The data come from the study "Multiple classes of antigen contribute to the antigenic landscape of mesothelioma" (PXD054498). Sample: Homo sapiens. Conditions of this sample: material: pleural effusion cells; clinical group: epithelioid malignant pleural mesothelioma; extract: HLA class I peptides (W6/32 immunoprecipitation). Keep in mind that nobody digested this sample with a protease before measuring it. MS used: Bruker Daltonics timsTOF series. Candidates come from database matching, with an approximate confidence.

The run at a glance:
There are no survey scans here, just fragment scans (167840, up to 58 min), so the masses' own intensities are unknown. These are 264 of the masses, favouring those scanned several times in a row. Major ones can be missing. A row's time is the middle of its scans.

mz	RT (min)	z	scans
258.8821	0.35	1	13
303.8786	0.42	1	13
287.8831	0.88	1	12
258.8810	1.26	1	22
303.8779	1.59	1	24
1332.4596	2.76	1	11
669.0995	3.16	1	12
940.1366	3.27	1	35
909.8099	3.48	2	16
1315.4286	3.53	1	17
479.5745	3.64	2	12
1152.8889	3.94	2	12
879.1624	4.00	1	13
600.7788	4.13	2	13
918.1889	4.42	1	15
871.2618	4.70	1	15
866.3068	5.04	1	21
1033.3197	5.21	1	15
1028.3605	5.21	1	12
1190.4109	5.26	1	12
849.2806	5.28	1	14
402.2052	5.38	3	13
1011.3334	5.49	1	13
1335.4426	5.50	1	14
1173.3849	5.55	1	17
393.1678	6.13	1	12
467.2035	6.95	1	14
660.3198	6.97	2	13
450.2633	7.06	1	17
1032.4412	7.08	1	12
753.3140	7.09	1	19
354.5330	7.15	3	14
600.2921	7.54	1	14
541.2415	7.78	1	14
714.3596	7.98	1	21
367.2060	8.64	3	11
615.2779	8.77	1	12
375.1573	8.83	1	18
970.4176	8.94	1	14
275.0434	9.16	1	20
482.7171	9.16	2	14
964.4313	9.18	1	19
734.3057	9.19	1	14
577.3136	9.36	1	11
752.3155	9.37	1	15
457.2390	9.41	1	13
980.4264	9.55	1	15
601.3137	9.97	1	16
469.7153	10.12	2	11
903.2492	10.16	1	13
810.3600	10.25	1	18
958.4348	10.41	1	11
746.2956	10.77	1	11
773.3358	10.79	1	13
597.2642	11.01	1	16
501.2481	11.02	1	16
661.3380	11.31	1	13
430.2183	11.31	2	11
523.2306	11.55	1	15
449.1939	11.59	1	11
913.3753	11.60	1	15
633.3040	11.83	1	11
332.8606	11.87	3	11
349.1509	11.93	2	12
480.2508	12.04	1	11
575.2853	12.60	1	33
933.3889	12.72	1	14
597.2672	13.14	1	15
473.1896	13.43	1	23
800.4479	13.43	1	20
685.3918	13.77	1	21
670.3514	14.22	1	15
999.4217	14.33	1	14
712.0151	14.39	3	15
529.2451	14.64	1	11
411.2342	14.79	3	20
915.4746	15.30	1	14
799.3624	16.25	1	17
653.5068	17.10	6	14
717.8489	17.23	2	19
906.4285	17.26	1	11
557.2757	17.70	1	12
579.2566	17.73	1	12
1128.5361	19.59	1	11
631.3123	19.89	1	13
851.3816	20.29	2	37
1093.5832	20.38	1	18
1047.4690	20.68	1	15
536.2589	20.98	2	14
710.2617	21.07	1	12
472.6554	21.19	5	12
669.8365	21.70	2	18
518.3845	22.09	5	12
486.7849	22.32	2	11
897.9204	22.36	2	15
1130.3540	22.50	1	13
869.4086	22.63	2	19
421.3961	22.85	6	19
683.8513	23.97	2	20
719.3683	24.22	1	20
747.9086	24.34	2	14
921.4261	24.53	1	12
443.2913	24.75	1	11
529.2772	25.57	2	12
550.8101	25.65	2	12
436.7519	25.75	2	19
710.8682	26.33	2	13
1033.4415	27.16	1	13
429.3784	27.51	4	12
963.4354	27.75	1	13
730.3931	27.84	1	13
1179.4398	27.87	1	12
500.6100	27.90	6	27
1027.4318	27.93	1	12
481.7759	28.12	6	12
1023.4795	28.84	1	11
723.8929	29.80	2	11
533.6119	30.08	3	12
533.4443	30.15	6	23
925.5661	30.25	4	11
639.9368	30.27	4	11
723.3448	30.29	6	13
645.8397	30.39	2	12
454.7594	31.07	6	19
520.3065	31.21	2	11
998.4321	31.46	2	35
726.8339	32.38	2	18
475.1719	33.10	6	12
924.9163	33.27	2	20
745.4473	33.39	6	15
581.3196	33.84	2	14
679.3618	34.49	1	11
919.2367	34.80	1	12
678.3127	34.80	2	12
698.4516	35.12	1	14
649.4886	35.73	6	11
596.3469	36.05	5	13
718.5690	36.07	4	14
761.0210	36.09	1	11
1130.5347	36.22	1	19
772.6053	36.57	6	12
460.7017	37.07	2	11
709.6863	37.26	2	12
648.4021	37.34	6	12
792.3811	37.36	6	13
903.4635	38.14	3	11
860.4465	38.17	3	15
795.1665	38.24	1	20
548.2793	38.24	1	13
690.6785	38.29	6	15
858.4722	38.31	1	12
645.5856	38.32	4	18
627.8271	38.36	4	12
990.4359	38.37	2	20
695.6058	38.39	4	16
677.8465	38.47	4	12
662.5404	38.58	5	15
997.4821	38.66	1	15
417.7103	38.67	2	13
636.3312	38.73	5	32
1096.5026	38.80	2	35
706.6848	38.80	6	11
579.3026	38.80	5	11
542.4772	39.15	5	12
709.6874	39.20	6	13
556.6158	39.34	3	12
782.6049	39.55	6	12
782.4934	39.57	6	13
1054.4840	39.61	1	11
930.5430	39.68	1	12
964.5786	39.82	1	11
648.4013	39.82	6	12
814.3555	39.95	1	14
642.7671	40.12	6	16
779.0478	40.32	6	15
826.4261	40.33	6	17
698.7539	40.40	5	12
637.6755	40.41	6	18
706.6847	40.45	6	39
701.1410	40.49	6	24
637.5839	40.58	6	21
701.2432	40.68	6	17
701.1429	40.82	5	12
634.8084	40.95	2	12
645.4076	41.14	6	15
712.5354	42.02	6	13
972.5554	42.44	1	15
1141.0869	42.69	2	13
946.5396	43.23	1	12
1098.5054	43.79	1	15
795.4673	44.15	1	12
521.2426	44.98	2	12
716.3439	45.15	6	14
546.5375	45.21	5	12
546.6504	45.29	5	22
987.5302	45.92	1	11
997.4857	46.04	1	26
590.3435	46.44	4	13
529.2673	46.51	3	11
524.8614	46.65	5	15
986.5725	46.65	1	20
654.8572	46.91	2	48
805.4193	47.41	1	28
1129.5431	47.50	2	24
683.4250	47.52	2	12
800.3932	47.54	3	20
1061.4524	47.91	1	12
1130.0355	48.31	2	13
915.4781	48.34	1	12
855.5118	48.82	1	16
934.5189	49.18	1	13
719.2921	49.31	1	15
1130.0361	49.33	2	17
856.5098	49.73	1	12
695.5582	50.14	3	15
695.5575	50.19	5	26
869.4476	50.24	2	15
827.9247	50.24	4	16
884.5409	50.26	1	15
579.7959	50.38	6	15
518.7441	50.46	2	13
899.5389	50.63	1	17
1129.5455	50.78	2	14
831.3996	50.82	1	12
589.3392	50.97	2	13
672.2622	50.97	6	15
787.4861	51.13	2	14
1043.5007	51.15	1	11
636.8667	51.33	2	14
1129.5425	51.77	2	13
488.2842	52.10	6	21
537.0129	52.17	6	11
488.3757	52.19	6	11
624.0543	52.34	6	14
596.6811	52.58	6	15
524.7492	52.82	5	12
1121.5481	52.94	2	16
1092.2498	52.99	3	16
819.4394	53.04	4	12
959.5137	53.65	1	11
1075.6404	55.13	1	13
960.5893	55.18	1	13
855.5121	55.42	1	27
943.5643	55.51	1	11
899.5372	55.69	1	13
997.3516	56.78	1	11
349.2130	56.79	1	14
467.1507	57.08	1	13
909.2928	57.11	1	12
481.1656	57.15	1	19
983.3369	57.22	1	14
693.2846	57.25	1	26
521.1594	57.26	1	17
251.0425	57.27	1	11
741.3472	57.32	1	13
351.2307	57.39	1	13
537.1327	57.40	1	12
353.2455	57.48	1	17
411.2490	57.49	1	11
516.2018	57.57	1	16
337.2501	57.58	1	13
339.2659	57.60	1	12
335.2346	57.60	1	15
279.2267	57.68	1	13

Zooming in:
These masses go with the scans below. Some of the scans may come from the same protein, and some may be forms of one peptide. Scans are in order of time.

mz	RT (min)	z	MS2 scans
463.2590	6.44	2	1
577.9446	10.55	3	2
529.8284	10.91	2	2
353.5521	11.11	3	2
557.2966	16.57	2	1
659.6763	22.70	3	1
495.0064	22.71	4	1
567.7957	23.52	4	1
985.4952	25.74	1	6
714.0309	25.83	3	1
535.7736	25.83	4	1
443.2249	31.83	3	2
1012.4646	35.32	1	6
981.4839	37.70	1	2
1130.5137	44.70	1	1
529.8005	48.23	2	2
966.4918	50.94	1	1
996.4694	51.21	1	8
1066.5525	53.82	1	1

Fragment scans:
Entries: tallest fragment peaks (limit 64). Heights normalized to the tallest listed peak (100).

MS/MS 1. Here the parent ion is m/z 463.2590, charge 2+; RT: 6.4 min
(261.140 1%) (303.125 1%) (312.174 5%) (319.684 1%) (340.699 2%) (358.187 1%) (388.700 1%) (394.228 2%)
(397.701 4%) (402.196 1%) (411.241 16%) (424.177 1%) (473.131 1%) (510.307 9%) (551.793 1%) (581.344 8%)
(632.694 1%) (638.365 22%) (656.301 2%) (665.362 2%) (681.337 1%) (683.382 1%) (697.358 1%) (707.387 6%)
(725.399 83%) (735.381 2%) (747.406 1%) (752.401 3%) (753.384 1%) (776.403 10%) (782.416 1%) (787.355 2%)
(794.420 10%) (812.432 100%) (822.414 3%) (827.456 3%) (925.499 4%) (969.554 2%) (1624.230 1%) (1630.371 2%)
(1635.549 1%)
Best candidate: ISSGAVVHR
Estimated confidence: confident
Other contenders: nothing close
Explained peaks: internal SSGA = 303.125 | y2 = 312.174 | y6²⁺ = 319.684 | y3 = 411.241 | y4 = 510.307 | y5 = 581.344 | y6 = 638.365 | y7-H2O = 707.387 | y7 = 725.399 | y8-H2O = 794.420 | y8 = 812.432 | p = 925.499

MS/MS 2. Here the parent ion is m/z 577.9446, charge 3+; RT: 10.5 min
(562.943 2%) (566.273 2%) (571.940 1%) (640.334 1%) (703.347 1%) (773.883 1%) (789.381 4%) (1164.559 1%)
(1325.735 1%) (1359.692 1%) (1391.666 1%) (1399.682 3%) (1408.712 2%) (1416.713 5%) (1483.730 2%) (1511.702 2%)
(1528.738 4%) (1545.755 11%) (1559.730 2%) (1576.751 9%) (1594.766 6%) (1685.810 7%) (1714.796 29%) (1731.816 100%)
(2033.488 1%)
Best candidate: GEEGYIRMARNKGNH
Estimated confidence: fairly confident
Other contenders: nothing close
Explained peaks: p-H2O³⁺ = 571.940 | b12²⁺ = 703.347 | y11 = 1359.692 | y12-NH3 = 1399.682 | y12 = 1416.713 | y13-NH3 = 1528.738 | y13 = 1545.755 | b14-NH3 = 1559.730 | b14 = 1576.751 | p = 1731.816

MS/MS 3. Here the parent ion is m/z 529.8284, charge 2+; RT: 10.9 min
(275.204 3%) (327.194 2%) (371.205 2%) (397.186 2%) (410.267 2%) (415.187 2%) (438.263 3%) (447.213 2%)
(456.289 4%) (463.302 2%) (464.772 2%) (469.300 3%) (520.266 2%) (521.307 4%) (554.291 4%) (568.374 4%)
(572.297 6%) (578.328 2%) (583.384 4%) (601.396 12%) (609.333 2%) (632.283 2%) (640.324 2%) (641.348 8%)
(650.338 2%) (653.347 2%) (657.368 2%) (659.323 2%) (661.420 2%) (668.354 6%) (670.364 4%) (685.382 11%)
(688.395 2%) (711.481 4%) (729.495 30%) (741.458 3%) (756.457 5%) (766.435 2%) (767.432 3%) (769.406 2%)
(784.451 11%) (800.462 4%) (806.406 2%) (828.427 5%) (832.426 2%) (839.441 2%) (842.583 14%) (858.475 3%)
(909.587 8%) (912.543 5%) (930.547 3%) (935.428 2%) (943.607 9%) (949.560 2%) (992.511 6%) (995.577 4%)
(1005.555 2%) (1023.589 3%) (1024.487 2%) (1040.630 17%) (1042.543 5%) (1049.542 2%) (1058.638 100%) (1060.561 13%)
Best candidate: DTIKNLVKK
Estimated confidence: confident
Other contenders: nothing close
Explained peaks: y2 = 275.204 | internal NLV = 327.194 | y8-H2O²⁺ = 463.302 | p-NH3²⁺ = 521.307 | b5-H2O = 554.291 | b5 = 572.297 | y5 = 601.396 | b6-NH3 = 668.354 | b6 = 685.382 | y6 = 729.495 | a7 = 756.457 | b7-H2O = 766.435 | b7-NH3 = 767.432 | b7 = 784.451 | y7 = 842.583 | b8 = 912.543 | y8 = 943.607 | p = 1058.638

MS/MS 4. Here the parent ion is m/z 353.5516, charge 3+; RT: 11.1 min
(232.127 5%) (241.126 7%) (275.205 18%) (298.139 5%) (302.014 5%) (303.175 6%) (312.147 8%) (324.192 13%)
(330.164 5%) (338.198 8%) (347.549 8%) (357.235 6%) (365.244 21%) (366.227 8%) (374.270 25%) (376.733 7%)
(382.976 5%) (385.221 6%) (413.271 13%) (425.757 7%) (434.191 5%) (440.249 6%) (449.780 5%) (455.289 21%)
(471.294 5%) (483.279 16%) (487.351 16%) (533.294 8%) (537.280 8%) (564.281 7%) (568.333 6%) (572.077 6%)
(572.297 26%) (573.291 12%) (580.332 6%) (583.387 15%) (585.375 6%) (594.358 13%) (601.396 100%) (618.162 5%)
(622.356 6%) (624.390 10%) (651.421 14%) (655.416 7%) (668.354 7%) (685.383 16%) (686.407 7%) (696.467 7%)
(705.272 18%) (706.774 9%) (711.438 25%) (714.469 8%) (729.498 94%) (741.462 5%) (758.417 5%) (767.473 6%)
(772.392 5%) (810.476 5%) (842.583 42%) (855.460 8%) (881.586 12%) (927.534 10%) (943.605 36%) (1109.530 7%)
Same neutral mass as scan 3, in a different charge state and at about the same time. Recurring here: scan 3's b5, b6, y2, y5, y6, y7 and y8.
Best candidate: DTIKNLVKK
Estimated confidence: confident
Other contenders: nothing close
Explained peaks: y2 = 275.205 | b3-H2O = 312.147 | b3 = 330.164 | p-H2O³⁺ = 347.549 | y3-NH3 = 357.235 | y6²⁺ = 365.244 | y3 = 374.270 | y7-NH3²⁺ = 413.271 | b4-H2O = 440.249 | internal KNLV = 455.289 | y4 = 487.351 | b5 = 572.297 | b5 iso1 = 573.291 | y5 = 601.396 | b6-NH3 = 668.354 | b6 = 685.383 | y6 = 729.498 | y7 = 842.583 | y8 = 943.605

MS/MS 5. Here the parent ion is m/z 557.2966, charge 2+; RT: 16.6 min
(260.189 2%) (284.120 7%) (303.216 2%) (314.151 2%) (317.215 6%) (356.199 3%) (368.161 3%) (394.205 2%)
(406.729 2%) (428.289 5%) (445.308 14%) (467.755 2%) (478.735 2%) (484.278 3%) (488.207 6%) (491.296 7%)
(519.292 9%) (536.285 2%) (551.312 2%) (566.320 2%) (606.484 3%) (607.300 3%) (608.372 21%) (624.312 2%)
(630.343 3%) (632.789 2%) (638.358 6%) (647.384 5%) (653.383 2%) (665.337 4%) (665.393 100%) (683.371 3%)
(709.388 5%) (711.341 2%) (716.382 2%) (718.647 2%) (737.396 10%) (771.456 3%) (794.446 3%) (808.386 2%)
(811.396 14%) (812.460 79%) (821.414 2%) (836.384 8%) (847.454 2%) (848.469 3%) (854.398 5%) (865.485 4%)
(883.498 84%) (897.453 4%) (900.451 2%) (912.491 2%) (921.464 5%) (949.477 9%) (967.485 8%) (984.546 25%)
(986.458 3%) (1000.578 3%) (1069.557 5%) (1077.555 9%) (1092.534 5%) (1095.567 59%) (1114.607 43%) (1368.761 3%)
Best candidate: ETAFGYKGLK
Estimated confidence: confident
Other contenders: nothing close
Explained peaks: b3-H2O = 284.120 | y3 = 317.215 | internal FGY = 368.161 | y7²⁺ = 406.729 | y4-NH3 = 428.289 | y4 = 445.308 | b5-H2O = 488.207 | y5 = 608.372 | y6 = 665.393 | y7 = 812.460 | b8-H2O = 836.384 | b8 = 854.398 | y8 = 883.498 | b9-H2O = 949.477 | b9 = 967.485 | y9 = 984.546

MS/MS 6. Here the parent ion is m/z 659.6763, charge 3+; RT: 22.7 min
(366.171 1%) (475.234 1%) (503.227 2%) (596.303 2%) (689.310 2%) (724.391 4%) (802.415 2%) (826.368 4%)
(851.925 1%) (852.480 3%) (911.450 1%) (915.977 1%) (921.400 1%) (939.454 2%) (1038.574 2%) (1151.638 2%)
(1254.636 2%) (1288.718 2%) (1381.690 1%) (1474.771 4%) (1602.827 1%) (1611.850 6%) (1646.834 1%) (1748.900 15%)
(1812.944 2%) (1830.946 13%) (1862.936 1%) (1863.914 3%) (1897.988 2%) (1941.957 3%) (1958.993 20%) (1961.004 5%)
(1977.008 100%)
Best candidate: LDHHWHLWKKTYGKQ
Estimated confidence: confident
Other contenders: nothing close
Explained peaks: b3 = 366.171 | a4 = 475.234 | b4 = 503.227 | y5 = 596.303 | b5 = 689.310 | y6 = 724.391 | b6 = 826.368 | b13²⁺ = 851.925 | y7 = 852.480 | a7 = 911.450 | b14²⁺ = 915.977 | b7 = 939.454 | y8 = 1038.574 | y9 = 1151.638 | y10 = 1288.718 | b10 = 1381.690 | y11 = 1474.771 | y12 = 1611.850 | y13 = 1748.900 | b14-H2O = 1812.944 | b14 = 1830.946 | y14 = 1863.914 | p = 1977.008

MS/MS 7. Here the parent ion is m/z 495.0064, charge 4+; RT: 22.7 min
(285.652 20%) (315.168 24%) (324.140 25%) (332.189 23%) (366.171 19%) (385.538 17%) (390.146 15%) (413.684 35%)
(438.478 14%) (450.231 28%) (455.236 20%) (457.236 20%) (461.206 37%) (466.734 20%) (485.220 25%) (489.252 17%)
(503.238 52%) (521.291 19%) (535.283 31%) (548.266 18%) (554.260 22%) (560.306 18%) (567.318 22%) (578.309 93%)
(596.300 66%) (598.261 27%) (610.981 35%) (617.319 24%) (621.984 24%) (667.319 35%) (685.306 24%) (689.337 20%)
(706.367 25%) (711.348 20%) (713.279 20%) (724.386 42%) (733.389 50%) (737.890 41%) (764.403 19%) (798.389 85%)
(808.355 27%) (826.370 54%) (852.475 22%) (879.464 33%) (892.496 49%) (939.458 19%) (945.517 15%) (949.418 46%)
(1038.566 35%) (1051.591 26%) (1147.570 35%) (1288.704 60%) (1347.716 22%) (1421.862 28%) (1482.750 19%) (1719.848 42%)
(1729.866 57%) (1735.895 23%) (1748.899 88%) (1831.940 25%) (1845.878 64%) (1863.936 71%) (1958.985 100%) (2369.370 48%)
The same neutral mass as scan 6, in a different charge state and at about the same time. Recurring here: that scan's b7, y5, y6, y7, y8, y10, y13 and y14.
Best candidate: LDHHWHLWKKTYGKQ
Estimated confidence: confident
Other contenders: nothing close
Explained peaks: y3-NH3 = 315.168 | internal HW = 324.140 | y3 = 332.189 | b3 = 366.171 | internal DHH = 390.146 | b6²⁺ = 413.684 | internal KTYG = 450.231 | b7-H2O²⁺ = 461.206 | y14⁴⁺ = 466.734 | b4-H2O = 485.220 | b4 = 503.238 | b8-H2O²⁺ = 554.260 | y9-H2O²⁺ = 567.318 | y5-H2O = 578.309 | y5 = 596.300 | internal HHWH = 598.261 | b14³⁺ = 610.981 | y14³⁺ = 621.984 | b5 = 689.337 | y6-H2O = 706.367 | y6 = 724.386 | b11-NH3²⁺ = 733.389 | y11²⁺ = 737.890 | b6-H2O = 808.355 | b6 = 826.370 | y7 = 852.475 | b7 = 939.458 | y8 = 1038.566 | y10 = 1288.704 | b11 = 1482.750 | y13 = 1748.899 | y14-H2O = 1845.878 | y14 = 1863.936

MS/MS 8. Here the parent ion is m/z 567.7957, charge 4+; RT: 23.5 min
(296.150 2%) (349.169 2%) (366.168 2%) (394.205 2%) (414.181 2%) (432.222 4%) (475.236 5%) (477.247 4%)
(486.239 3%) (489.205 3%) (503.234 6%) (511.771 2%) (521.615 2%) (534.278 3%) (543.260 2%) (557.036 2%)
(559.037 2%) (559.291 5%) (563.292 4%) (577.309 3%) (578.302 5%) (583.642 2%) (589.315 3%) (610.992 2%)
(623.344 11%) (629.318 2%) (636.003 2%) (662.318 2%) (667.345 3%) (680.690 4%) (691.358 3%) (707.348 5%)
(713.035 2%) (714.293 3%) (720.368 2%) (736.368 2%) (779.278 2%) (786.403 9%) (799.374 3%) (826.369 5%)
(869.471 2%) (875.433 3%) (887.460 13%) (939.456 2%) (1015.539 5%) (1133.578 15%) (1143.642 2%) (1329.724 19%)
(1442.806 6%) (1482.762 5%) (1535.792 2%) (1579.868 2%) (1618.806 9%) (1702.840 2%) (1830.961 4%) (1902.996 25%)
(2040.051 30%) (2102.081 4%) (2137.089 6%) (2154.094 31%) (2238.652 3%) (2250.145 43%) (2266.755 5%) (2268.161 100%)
Relative to scan 6, the neutral mass is about 291.15 Da heavier. The peaks in common include scan 6's b3, b4, b6, b7 and b14. Moved by the same mass: scan 6's y5 to 887.460 (y7 here), y6 to 1015.539 (y8 here), y7 to 1143.642 (y9 here), y8 to 1329.724 (y10 here), y9 to 1442.806 (y11 here).
Best candidate: LDHHWHLWKKTYGKQYK
Estimated confidence: confident
Other contenders: nothing close
Explained peaks: b3 = 366.168 | a4 = 475.236 | internal YGKQ = 477.247 | b4 = 503.234 | p-H2O⁴⁺ = 563.292 | y13³⁺ = 589.315 | b14³⁺ = 610.992 | y5 = 623.344 | y15³⁺ = 680.690 | b10²⁺ = 691.358 | y6 = 786.403 | b6 = 826.369 | y7 = 887.460 | b7 = 939.456 | y8 = 1015.539 | y9 = 1143.642 | y10 = 1329.724 | y11 = 1442.806 | b11 = 1482.762 | y12 = 1579.868 | b13 = 1702.840 | b14 = 1830.961 | y14 = 1902.996 | y15 = 2040.051 | y16-H2O = 2137.089 | p = 2268.161

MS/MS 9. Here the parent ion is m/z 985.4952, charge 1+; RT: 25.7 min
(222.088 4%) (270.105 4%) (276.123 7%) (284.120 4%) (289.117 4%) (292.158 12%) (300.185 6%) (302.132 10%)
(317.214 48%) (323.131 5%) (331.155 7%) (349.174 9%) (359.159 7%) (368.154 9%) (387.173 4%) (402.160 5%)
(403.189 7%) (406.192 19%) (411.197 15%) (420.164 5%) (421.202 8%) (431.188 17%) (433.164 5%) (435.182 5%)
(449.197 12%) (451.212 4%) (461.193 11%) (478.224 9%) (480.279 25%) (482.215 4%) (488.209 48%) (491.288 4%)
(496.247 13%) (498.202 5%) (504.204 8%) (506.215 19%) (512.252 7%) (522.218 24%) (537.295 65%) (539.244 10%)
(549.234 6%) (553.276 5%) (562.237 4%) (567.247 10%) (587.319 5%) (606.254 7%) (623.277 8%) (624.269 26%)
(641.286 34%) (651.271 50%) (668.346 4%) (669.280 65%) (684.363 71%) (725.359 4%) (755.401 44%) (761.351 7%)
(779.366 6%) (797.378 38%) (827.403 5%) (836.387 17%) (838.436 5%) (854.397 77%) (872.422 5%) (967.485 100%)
Compared with scan 5, this peptide measures about 128.09 Da lighter. The peaks in common include that scan's b8. Moved by the same mass: scan 5's y4 to 317.214 (y3 here), y5 to 480.279 (y4 here), y6 to 537.295 (y5 here), y7 to 684.363 (y6 here), y8 to 755.401 (y7 here).
Best candidate: ETAFGYKGL
Estimated confidence: confident
Other contenders: nothing close
Explained peaks: internal YK = 292.158 | b3 = 302.132 | y3 = 317.214 | internal FGY = 368.154 | a4 = 421.202 | b4-H2O = 431.188 | b4 = 449.197 | a5 = 478.224 | y4 = 480.279 | b5-H2O = 488.209 | internal FGYK = 496.247 | b5 = 506.215 | y5 = 537.295 | a6 = 641.286 | b6-H2O = 651.271 | b6 = 669.280 | y6 = 684.363 | y7 = 755.401 | b7-H2O = 779.366 | b7 = 797.378 | b8-H2O = 836.387 | y8-H2O = 838.436 | b8 = 854.397 | p-H2O = 967.485

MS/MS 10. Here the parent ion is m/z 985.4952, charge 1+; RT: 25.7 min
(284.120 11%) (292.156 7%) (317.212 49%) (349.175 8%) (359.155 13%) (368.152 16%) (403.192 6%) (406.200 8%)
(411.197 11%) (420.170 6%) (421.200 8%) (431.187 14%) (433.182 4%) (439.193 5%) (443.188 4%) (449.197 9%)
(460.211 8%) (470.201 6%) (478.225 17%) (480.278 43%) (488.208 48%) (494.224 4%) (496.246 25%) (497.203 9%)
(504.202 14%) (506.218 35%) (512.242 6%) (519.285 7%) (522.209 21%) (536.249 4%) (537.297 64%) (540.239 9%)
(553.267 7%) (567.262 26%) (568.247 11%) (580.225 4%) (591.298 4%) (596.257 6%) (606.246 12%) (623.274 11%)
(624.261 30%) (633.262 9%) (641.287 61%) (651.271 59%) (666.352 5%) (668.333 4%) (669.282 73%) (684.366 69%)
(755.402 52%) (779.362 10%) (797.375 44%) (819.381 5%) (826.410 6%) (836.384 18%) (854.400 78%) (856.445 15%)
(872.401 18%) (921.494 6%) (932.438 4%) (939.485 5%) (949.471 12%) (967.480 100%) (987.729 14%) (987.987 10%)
Same precursor as scan 9 and at about the same time. Shared peaks include scan 9's b6, b7, b8, y3, y4, y5, y6 and y7.
Best candidate: ETAFGYKGL
Estimated confidence: confident
Other contenders: nothing close
Explained peaks: y3 = 317.212 | internal FGY = 368.152 | internal GYKG = 406.200 | a4 = 421.200 | b4-H2O = 431.187 | internal AFGY = 439.193 | b4 = 449.197 | a5 = 478.225 | y4 = 480.278 | b5-H2O = 488.208 | internal FGYK = 496.246 | b5 = 506.218 | y5 = 537.297 | a6 = 641.287 | b6-H2O = 651.271 | b6 = 669.282 | y6 = 684.366 | y7 = 755.402 | b7-H2O = 779.362 | b7 = 797.375 | a8 = 826.410 | b8-H2O = 836.384 | b8 = 854.400 | y8 = 856.445 | p-H2O = 967.480

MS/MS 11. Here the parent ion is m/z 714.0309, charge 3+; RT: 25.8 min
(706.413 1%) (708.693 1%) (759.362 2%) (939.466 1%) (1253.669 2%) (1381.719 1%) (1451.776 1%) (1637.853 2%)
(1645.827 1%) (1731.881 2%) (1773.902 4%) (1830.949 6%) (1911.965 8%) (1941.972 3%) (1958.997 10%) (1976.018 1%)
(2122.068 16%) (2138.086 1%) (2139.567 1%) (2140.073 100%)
Relative to scan 8, the neutral mass is about 128.08 Da lighter. The peaks in common include scan 8's b7 and b14. Moved by the same mass: that scan's y7 to 759.362 (y6 here), y12 to 1451.776 (y11 here), y15 to 1911.965 (y14 here).
Best candidate: LDHHWHLWKKTYGKQY
Estimated confidence: confident
Other contenders: nothing close
Explained peaks: y6 = 759.362 | b7 = 939.466 | b10 = 1381.719 | y11 = 1451.776 | y12 = 1637.853 | b12 = 1645.827 | b14 = 1830.949 | y14 = 1911.965 | b15-NH3 = 1941.972 | b15 = 1958.997 | p = 2140.073

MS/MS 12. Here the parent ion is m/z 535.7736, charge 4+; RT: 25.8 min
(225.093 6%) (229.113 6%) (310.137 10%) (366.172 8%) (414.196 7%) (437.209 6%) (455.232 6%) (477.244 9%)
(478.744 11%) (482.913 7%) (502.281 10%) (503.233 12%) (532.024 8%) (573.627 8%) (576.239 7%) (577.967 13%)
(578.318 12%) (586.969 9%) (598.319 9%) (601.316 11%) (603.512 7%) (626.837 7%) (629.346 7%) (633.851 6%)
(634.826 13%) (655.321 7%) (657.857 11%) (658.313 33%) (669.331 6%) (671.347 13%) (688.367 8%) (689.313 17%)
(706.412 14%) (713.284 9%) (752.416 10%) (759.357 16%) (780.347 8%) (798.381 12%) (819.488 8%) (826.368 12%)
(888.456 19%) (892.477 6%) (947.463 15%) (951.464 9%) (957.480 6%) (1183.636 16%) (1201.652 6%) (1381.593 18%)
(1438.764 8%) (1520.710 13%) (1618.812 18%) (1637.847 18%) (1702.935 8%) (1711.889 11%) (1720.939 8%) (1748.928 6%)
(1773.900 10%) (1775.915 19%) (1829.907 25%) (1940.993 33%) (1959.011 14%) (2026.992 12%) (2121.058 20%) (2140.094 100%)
Same neutral mass as scan 11, in a different charge state and at about the same time. The peaks in common include that scan's b15, y6 and y12.
Best candidate: LDHHWHLWKKTYGKQY
Estimated confidence: confident
Other contenders: nothing close
Explained peaks: b2 = 229.113 | y2 = 310.137 | b3 = 366.172 | y4-H2O = 477.244 | y14⁴⁺ = 478.744 | b4 = 503.233 | y9²⁺ = 601.316 | y10²⁺ = 657.857 | y5 = 658.313 | b5 = 689.313 | y6 = 759.357 | a6 = 798.381 | b6 = 826.368 | y12 = 1637.847 | b15-H2O = 1940.993 | b15 = 1959.011 | y15 = 2026.992 | p = 2140.094

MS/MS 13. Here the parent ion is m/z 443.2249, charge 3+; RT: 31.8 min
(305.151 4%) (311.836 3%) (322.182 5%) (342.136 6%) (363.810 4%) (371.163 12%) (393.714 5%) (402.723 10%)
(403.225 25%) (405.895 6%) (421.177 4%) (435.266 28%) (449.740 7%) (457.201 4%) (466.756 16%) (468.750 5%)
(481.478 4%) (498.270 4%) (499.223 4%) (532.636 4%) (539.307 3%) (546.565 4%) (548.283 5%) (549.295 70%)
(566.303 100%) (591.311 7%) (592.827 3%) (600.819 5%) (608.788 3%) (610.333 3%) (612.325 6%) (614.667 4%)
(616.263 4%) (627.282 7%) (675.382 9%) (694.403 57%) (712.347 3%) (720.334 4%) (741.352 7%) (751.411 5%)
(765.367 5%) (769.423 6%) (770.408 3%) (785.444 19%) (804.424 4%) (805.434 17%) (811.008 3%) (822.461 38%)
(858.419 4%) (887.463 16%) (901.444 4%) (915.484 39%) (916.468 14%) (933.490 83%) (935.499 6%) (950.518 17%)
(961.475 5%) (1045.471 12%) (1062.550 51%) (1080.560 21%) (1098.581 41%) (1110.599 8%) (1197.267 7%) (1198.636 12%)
Best candidate: ETFQQKMLRF
Estimated confidence: fairly confident
Other contenders: nothing close
Explained peaks: y2 = 322.182 | y6-NH3²⁺ = 403.225 | y3 = 435.266 | y8²⁺ = 549.295 | y4 = 566.303 | y9-NH3²⁺ = 591.311 | b5-H2O = 616.263 | y5 = 694.403 | y6-NH3 = 805.434 | y6 = 822.461 | y7-NH3 = 933.490 | y7 = 950.518 | y8-NH3 = 1080.560 | y9 = 1198.636

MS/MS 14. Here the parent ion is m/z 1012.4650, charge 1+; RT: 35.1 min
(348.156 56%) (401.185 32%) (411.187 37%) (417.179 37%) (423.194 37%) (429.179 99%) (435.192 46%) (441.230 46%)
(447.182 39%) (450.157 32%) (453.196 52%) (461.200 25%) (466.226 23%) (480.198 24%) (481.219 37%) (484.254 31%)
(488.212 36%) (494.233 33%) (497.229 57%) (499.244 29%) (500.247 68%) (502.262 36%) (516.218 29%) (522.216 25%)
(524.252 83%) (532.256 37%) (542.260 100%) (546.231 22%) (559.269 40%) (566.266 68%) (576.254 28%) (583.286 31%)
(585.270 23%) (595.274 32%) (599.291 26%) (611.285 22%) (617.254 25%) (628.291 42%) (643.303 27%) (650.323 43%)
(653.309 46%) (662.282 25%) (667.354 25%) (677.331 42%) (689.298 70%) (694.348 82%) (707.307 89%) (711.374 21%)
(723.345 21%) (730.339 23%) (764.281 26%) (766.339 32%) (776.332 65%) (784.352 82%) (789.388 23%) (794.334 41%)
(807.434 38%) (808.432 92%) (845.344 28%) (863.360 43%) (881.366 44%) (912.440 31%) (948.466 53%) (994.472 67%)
Best candidate: EVMSLM[Oxidation]SSL
Estimated confidence: confident
Other contenders: nothing close
Explained peaks: internal SLM[Oxidation] = 348.156 | b4-H2O = 429.179 | y4-H2O = 435.192 | b4 = 447.182 | y4 = 453.196 | b5-H2O = 542.260 | b6-CH4SO = 643.303 | y6 = 653.309 | b6-H2O = 689.298 | b6 = 707.307 | b7-CH4SO = 730.339 | y7-H2O = 766.339 | b7-H2O = 776.332 | y7 = 784.352 | b7 = 794.334 | b8-H2O = 863.360 | b8 = 881.366 | p-CH4SO = 948.466

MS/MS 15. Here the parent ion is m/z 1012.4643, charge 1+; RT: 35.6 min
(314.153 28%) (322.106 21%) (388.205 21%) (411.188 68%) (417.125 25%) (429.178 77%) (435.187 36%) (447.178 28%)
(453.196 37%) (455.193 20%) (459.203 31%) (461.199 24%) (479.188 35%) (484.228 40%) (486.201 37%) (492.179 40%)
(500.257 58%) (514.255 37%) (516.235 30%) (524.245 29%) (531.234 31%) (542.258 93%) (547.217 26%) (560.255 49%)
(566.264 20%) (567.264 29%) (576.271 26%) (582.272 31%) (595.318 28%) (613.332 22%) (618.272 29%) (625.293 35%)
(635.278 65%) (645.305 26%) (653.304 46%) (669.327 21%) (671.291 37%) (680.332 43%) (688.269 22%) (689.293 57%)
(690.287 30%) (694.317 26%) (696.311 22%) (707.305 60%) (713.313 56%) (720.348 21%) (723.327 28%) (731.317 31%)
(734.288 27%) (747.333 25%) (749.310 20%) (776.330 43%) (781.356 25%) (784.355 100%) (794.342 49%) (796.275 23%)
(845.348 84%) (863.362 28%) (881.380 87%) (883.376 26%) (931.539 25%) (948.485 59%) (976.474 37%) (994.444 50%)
The same precursor as scan 14. Recurring here: scan 14's b4, b6, b7, b8, y4, y6 and y7.
Best candidate: EVMSLM[Oxidation]SSL
Estimated confidence: confident
Other contenders: nothing close
Explained peaks: internal M[Oxidation]SS = 322.106 | b4-H2O = 429.178 | y4-H2O = 435.187 | b4 = 447.178 | y4 = 453.196 | internal MSLM[Oxidation] = 479.188 | b5-H2O = 542.258 | b5 = 560.255 | y5 = 566.264 | y6-H2O = 635.278 | y6 = 653.304 | b6-H2O = 689.293 | b6-H2O iso1 = 690.287 | b6 = 707.305 | y7-CH4SO = 720.348 | b7-H2O = 776.330 | y7 = 784.355 | b7 = 794.342 | b8-H2O = 863.362 | b8 = 881.380 | p-H2O = 994.444

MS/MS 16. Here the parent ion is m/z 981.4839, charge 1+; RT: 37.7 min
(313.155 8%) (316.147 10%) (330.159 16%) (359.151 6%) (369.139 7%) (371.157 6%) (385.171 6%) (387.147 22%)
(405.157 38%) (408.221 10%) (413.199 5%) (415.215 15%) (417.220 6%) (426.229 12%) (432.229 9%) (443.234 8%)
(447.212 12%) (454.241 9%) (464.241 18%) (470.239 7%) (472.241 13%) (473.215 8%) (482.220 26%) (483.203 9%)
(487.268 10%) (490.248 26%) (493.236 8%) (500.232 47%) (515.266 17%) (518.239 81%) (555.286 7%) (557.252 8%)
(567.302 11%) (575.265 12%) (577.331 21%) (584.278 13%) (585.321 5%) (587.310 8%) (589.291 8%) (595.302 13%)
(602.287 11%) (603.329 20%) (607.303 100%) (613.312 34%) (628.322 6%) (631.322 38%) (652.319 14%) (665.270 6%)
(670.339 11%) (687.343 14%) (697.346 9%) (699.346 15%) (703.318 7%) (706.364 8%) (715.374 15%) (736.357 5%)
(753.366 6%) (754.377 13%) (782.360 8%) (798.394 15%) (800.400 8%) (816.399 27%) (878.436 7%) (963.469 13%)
Best candidate: STSELIGQF
Estimated confidence: fairly confident
Other contenders: nothing close
Explained peaks: internal SEL = 330.159 | b4-H2O = 387.147 | b4 = 405.157 | y4 = 464.241 | a5 = 490.248 | b5-H2O = 500.232 | b5 = 518.239 | y5 = 577.331 | a6 = 603.329 | b6-H2O = 613.312 | b6 = 631.322 | b7-H2O = 670.339 | y6 = 706.364 | b8-H2O = 798.394 | b8 = 816.399 | p-H2O = 963.469

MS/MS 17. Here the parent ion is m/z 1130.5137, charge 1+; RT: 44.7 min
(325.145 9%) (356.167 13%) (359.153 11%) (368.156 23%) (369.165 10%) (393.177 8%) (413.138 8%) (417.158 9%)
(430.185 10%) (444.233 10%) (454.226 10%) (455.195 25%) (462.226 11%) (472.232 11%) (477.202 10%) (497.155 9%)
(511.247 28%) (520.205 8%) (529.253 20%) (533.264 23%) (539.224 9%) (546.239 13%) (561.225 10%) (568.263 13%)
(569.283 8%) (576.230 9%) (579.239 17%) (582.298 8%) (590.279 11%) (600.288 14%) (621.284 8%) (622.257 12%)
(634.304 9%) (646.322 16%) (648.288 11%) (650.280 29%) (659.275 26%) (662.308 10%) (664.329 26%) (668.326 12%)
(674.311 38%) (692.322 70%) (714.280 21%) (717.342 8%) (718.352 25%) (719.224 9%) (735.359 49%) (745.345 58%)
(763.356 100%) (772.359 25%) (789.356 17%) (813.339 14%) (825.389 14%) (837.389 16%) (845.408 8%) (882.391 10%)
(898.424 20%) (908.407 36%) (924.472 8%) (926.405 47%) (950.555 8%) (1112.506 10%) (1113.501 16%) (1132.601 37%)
Best candidate: TEGALGYAYW
Estimated confidence: confident
Other contenders: nothing close
Explained peaks: b4 = 359.153 | y2 = 368.156 | y2 iso1 = 369.165 | a5 = 444.233 | b5-H2O = 454.226 | b5 = 472.232 | b6-H2O = 511.247 | b6 = 529.253 | y5 = 659.275 | a7 = 664.329 | b7-H2O = 674.311 | b7 = 692.322 | a8 = 735.359 | b8-H2O = 745.345 | b8 = 763.356 | y6 = 772.359 | a9 = 898.424 | b9-H2O = 908.407 | b9 = 926.405 | p-H2O = 1112.506

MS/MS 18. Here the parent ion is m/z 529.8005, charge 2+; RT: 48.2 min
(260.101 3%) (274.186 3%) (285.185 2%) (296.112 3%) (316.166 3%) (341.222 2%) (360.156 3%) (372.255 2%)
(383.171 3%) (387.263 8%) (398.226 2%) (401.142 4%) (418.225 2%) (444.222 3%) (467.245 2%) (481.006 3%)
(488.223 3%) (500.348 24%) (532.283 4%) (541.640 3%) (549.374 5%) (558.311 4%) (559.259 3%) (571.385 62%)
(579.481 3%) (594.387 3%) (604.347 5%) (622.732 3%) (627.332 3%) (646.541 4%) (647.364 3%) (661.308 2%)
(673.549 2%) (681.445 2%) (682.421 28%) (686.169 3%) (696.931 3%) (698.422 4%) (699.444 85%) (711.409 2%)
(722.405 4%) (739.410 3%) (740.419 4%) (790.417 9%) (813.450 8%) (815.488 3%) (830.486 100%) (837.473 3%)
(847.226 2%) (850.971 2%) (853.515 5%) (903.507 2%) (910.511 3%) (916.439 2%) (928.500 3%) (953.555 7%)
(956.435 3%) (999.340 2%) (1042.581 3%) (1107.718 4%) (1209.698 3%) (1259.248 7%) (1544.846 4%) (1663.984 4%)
Best candidate: DIMQALLVR
Estimated confidence: confident
Other contenders: nothing close
Explained peaks: internal MQ = 260.101 | y2 = 274.186 | b3 = 360.156 | y3 = 387.263 | internal IMQA = 444.222 | b4 = 488.223 | y4 = 500.348 | b5 = 559.259 | y5 = 571.385 | y6-NH3 = 682.421 | y6 = 699.444 | y7-NH3 = 813.450 | y7 = 830.486

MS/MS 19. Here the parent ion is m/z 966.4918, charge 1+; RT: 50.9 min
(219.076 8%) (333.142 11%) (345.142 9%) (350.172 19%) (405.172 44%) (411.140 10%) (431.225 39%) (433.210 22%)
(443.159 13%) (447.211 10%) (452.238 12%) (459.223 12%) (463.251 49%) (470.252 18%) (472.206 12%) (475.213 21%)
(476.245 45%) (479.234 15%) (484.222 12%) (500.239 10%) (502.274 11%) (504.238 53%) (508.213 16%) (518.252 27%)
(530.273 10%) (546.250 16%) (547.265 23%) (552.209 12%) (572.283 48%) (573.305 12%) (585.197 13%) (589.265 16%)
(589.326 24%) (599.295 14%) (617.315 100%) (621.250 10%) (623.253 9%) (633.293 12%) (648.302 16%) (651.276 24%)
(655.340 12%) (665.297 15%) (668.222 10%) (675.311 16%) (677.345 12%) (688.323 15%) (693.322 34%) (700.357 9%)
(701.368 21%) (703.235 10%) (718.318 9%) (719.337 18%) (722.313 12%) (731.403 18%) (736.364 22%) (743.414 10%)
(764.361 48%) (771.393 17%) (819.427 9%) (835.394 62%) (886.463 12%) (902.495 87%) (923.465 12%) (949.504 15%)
Best candidate: FAADVLM[Oxidation]AI
Estimated confidence: confident
Other contenders: nothing close
Explained peaks: y3 = 350.172 | b4 = 405.172 | internal VLM[Oxidation]A = 431.225 | y4 = 463.251 | internal DVLM[Oxidation] = 475.213 | a5 = 476.245 | b5 = 504.238 | a6 = 589.326 | b6 = 617.315 | y6 = 677.345 | b7-CH4SO = 700.357 | a7 = 736.364 | b7 = 764.361 | b8-CH4SO = 771.393 | y8 = 819.427 | b8 = 835.394 | p-CH4SO = 902.495

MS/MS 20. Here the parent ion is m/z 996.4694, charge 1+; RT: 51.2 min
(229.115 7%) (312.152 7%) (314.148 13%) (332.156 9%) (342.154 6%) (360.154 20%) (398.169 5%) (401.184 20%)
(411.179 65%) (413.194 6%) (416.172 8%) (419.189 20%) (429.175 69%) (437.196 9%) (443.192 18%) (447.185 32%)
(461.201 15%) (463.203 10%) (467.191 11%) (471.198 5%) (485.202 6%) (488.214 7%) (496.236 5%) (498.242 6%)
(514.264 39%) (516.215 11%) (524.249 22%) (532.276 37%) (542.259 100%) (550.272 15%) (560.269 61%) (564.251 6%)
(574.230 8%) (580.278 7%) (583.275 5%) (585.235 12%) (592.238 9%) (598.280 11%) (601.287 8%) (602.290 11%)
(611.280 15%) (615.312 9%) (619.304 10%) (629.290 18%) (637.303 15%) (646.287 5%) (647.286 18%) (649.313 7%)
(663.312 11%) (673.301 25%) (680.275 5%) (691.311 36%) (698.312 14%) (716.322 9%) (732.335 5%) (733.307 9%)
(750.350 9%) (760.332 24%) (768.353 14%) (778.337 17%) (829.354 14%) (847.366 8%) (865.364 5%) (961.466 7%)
Against scan 15, this peptide measures about 15.99 Da lighter. Shared peaks include that scan's b4 and b5. Shifted by that mass: scan 15's b6 to 691.311, b7 to 778.337, y4 to 437.196, y6 to 637.303, y7 to 768.353.
Best candidate: EVMSLMSSL
Estimated confidence: confident
Other contenders: nothing close
Explained peaks: b2 = 229.115 | a3 = 332.156 | b3 = 360.154 | y4-H2O = 419.189 | b4-H2O = 429.175 | y4 = 437.196 | b4 = 447.185 | internal MSLM = 463.203 | y5-H2O = 532.276 | b5-H2O = 542.259 | b5 = 560.269 | y6-H2O = 619.304 | y6 = 637.303 | a6 = 663.312 | b6-H2O = 673.301 | b6 = 691.311 | y7-H2O = 750.350 | b7-H2O = 760.332 | y7 = 768.353 | b7 = 778.337 | b8-H2O = 847.366 | b8 = 865.364

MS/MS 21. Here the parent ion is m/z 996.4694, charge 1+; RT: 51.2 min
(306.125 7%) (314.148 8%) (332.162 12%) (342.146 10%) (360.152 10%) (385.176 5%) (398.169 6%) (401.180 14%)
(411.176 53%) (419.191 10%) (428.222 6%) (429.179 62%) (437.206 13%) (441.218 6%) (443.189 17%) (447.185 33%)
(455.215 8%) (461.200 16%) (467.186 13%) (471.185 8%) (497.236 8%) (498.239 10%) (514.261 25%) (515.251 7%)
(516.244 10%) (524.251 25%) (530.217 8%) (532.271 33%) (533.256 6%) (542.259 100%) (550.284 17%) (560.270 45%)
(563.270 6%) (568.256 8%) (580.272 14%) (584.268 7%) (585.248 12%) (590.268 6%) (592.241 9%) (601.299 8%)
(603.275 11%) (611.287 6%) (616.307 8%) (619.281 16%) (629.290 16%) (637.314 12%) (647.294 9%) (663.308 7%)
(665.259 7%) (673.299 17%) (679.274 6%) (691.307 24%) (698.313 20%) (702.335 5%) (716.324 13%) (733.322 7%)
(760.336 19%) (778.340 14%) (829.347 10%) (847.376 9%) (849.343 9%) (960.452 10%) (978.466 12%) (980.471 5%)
The same precursor as scan 20 and at about the same time. Shared peaks include that scan's b3, b4, b5, b6, b7, y4 and y6.
Best candidate: EVMSLMSSL
Estimated confidence: confident
Other contenders: nothing close
Explained peaks: a3 = 332.162 | b3 = 360.152 | y4-H2O = 419.191 | b4-H2O = 429.179 | y4 = 437.206 | b4 = 447.185 | y5-H2O = 532.271 | b5-H2O = 542.259 | y5 = 550.284 | b5 = 560.270 | y6 = 637.314 | a6 = 663.308 | b6-H2O = 673.299 | b6 = 691.307 | b7-H2O = 760.336 | b7 = 778.340

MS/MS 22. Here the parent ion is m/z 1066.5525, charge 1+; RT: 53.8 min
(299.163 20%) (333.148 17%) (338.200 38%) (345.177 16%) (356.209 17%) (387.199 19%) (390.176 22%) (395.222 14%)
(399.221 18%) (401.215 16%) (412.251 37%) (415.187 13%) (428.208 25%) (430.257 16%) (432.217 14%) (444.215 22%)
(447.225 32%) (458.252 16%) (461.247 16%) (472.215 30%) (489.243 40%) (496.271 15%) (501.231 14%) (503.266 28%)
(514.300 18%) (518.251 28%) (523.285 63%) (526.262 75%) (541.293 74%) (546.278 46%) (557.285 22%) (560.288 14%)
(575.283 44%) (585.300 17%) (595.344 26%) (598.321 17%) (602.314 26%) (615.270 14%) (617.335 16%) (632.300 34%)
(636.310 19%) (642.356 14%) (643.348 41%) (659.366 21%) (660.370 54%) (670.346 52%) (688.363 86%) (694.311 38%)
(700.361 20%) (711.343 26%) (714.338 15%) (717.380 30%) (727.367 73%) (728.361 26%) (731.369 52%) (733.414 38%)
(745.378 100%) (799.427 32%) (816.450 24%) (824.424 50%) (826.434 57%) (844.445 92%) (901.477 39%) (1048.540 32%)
Best candidate: ELIGQFGVGF
Estimated confidence: confident
Other contenders: nothing close
Explained peaks: internal GQF = 333.148 | b3 = 356.209 | internal GQFG = 390.176 | internal LIGQ = 412.251 | internal QFGV = 432.217 | b5-H2O = 523.285 | y5 = 526.262 | b5 = 541.293 | a6 = 660.370 | b6-H2O = 670.346 | b6 = 688.363 | y7-NH3 = 694.311 | y7 = 711.343 | a7 = 717.380 | b7-H2O = 727.367 | b7-NH3 = 728.361 | b7 = 745.378 | a8 = 816.450 | y8 = 824.424 | b8-H2O = 826.434 | b8 = 844.445 | b9 = 901.477 | p-H2O = 1048.540

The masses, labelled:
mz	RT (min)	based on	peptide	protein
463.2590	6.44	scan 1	ISSGAVVHR	KLF16
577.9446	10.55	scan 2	GEEGYIRMARNKGNH	CTSS
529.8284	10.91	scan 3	DTIKNLVKK	HSP90B1
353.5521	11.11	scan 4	DTIKNLVKK	HSP90B1
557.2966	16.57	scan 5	ETAFGYKGLK	HAT1
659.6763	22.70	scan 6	LDHHWHLWKKTYGKQ	CTSS
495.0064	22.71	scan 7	LDHHWHLWKKTYGKQ	CTSS
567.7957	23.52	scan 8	LDHHWHLWKKTYGKQYK	CTSS
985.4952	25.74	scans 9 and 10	ETAFGYKGL	HAT1
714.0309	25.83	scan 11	LDHHWHLWKKTYGKQY	CTSS
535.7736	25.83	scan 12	LDHHWHLWKKTYGKQY	CTSS
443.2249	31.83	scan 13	ETFQQKMLRF	TERF2
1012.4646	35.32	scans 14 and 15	EVMSLM[Oxidation]SSL	CTSS
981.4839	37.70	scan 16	STSELIGQF	HSP90B1
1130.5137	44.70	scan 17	TEGALGYAYW	SKIC3
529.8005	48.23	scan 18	DIMQALLVR	TERF2
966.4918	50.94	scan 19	FAADVLM[Oxidation]AI	KLF16
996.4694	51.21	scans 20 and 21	EVMSLMSSL	CTSS
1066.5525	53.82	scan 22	ELIGQFGVGF	HSP90B1

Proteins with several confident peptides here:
- Scans 1 and 19: 2 peptides of Krueppel-like factor 16 (KLF16, Q9BXK1). These scans cover residues 11-27 of its 252 residues.
- Scans 2, 6, 7, 8, 11, 12, 14, 15, 20 and 21: 5 peptides of Cathepsin S (CTSS, P25774). These scans cover residues 24-40, 87-95 and 305-319 of its 331 residues.
- Scans 3, 4, 16 and 22: 3 peptides of Endoplasmin (HSP90B1, P14625). These scans cover residues 187-199 and 262-270 of its 803 residues.
- Scans 5, 9 and 10: 2 peptides of Histone acetyltransferase type B catalytic subunit (HAT1, O14929). These scans cover residues 64-73 of its 419 residues.
- Scans 13 and 18: 2 peptides of Telomeric repeat-binding factor 2 (TERF2, Q15554). These scans cover residues 123-131 and 257-266 of its 542 residues.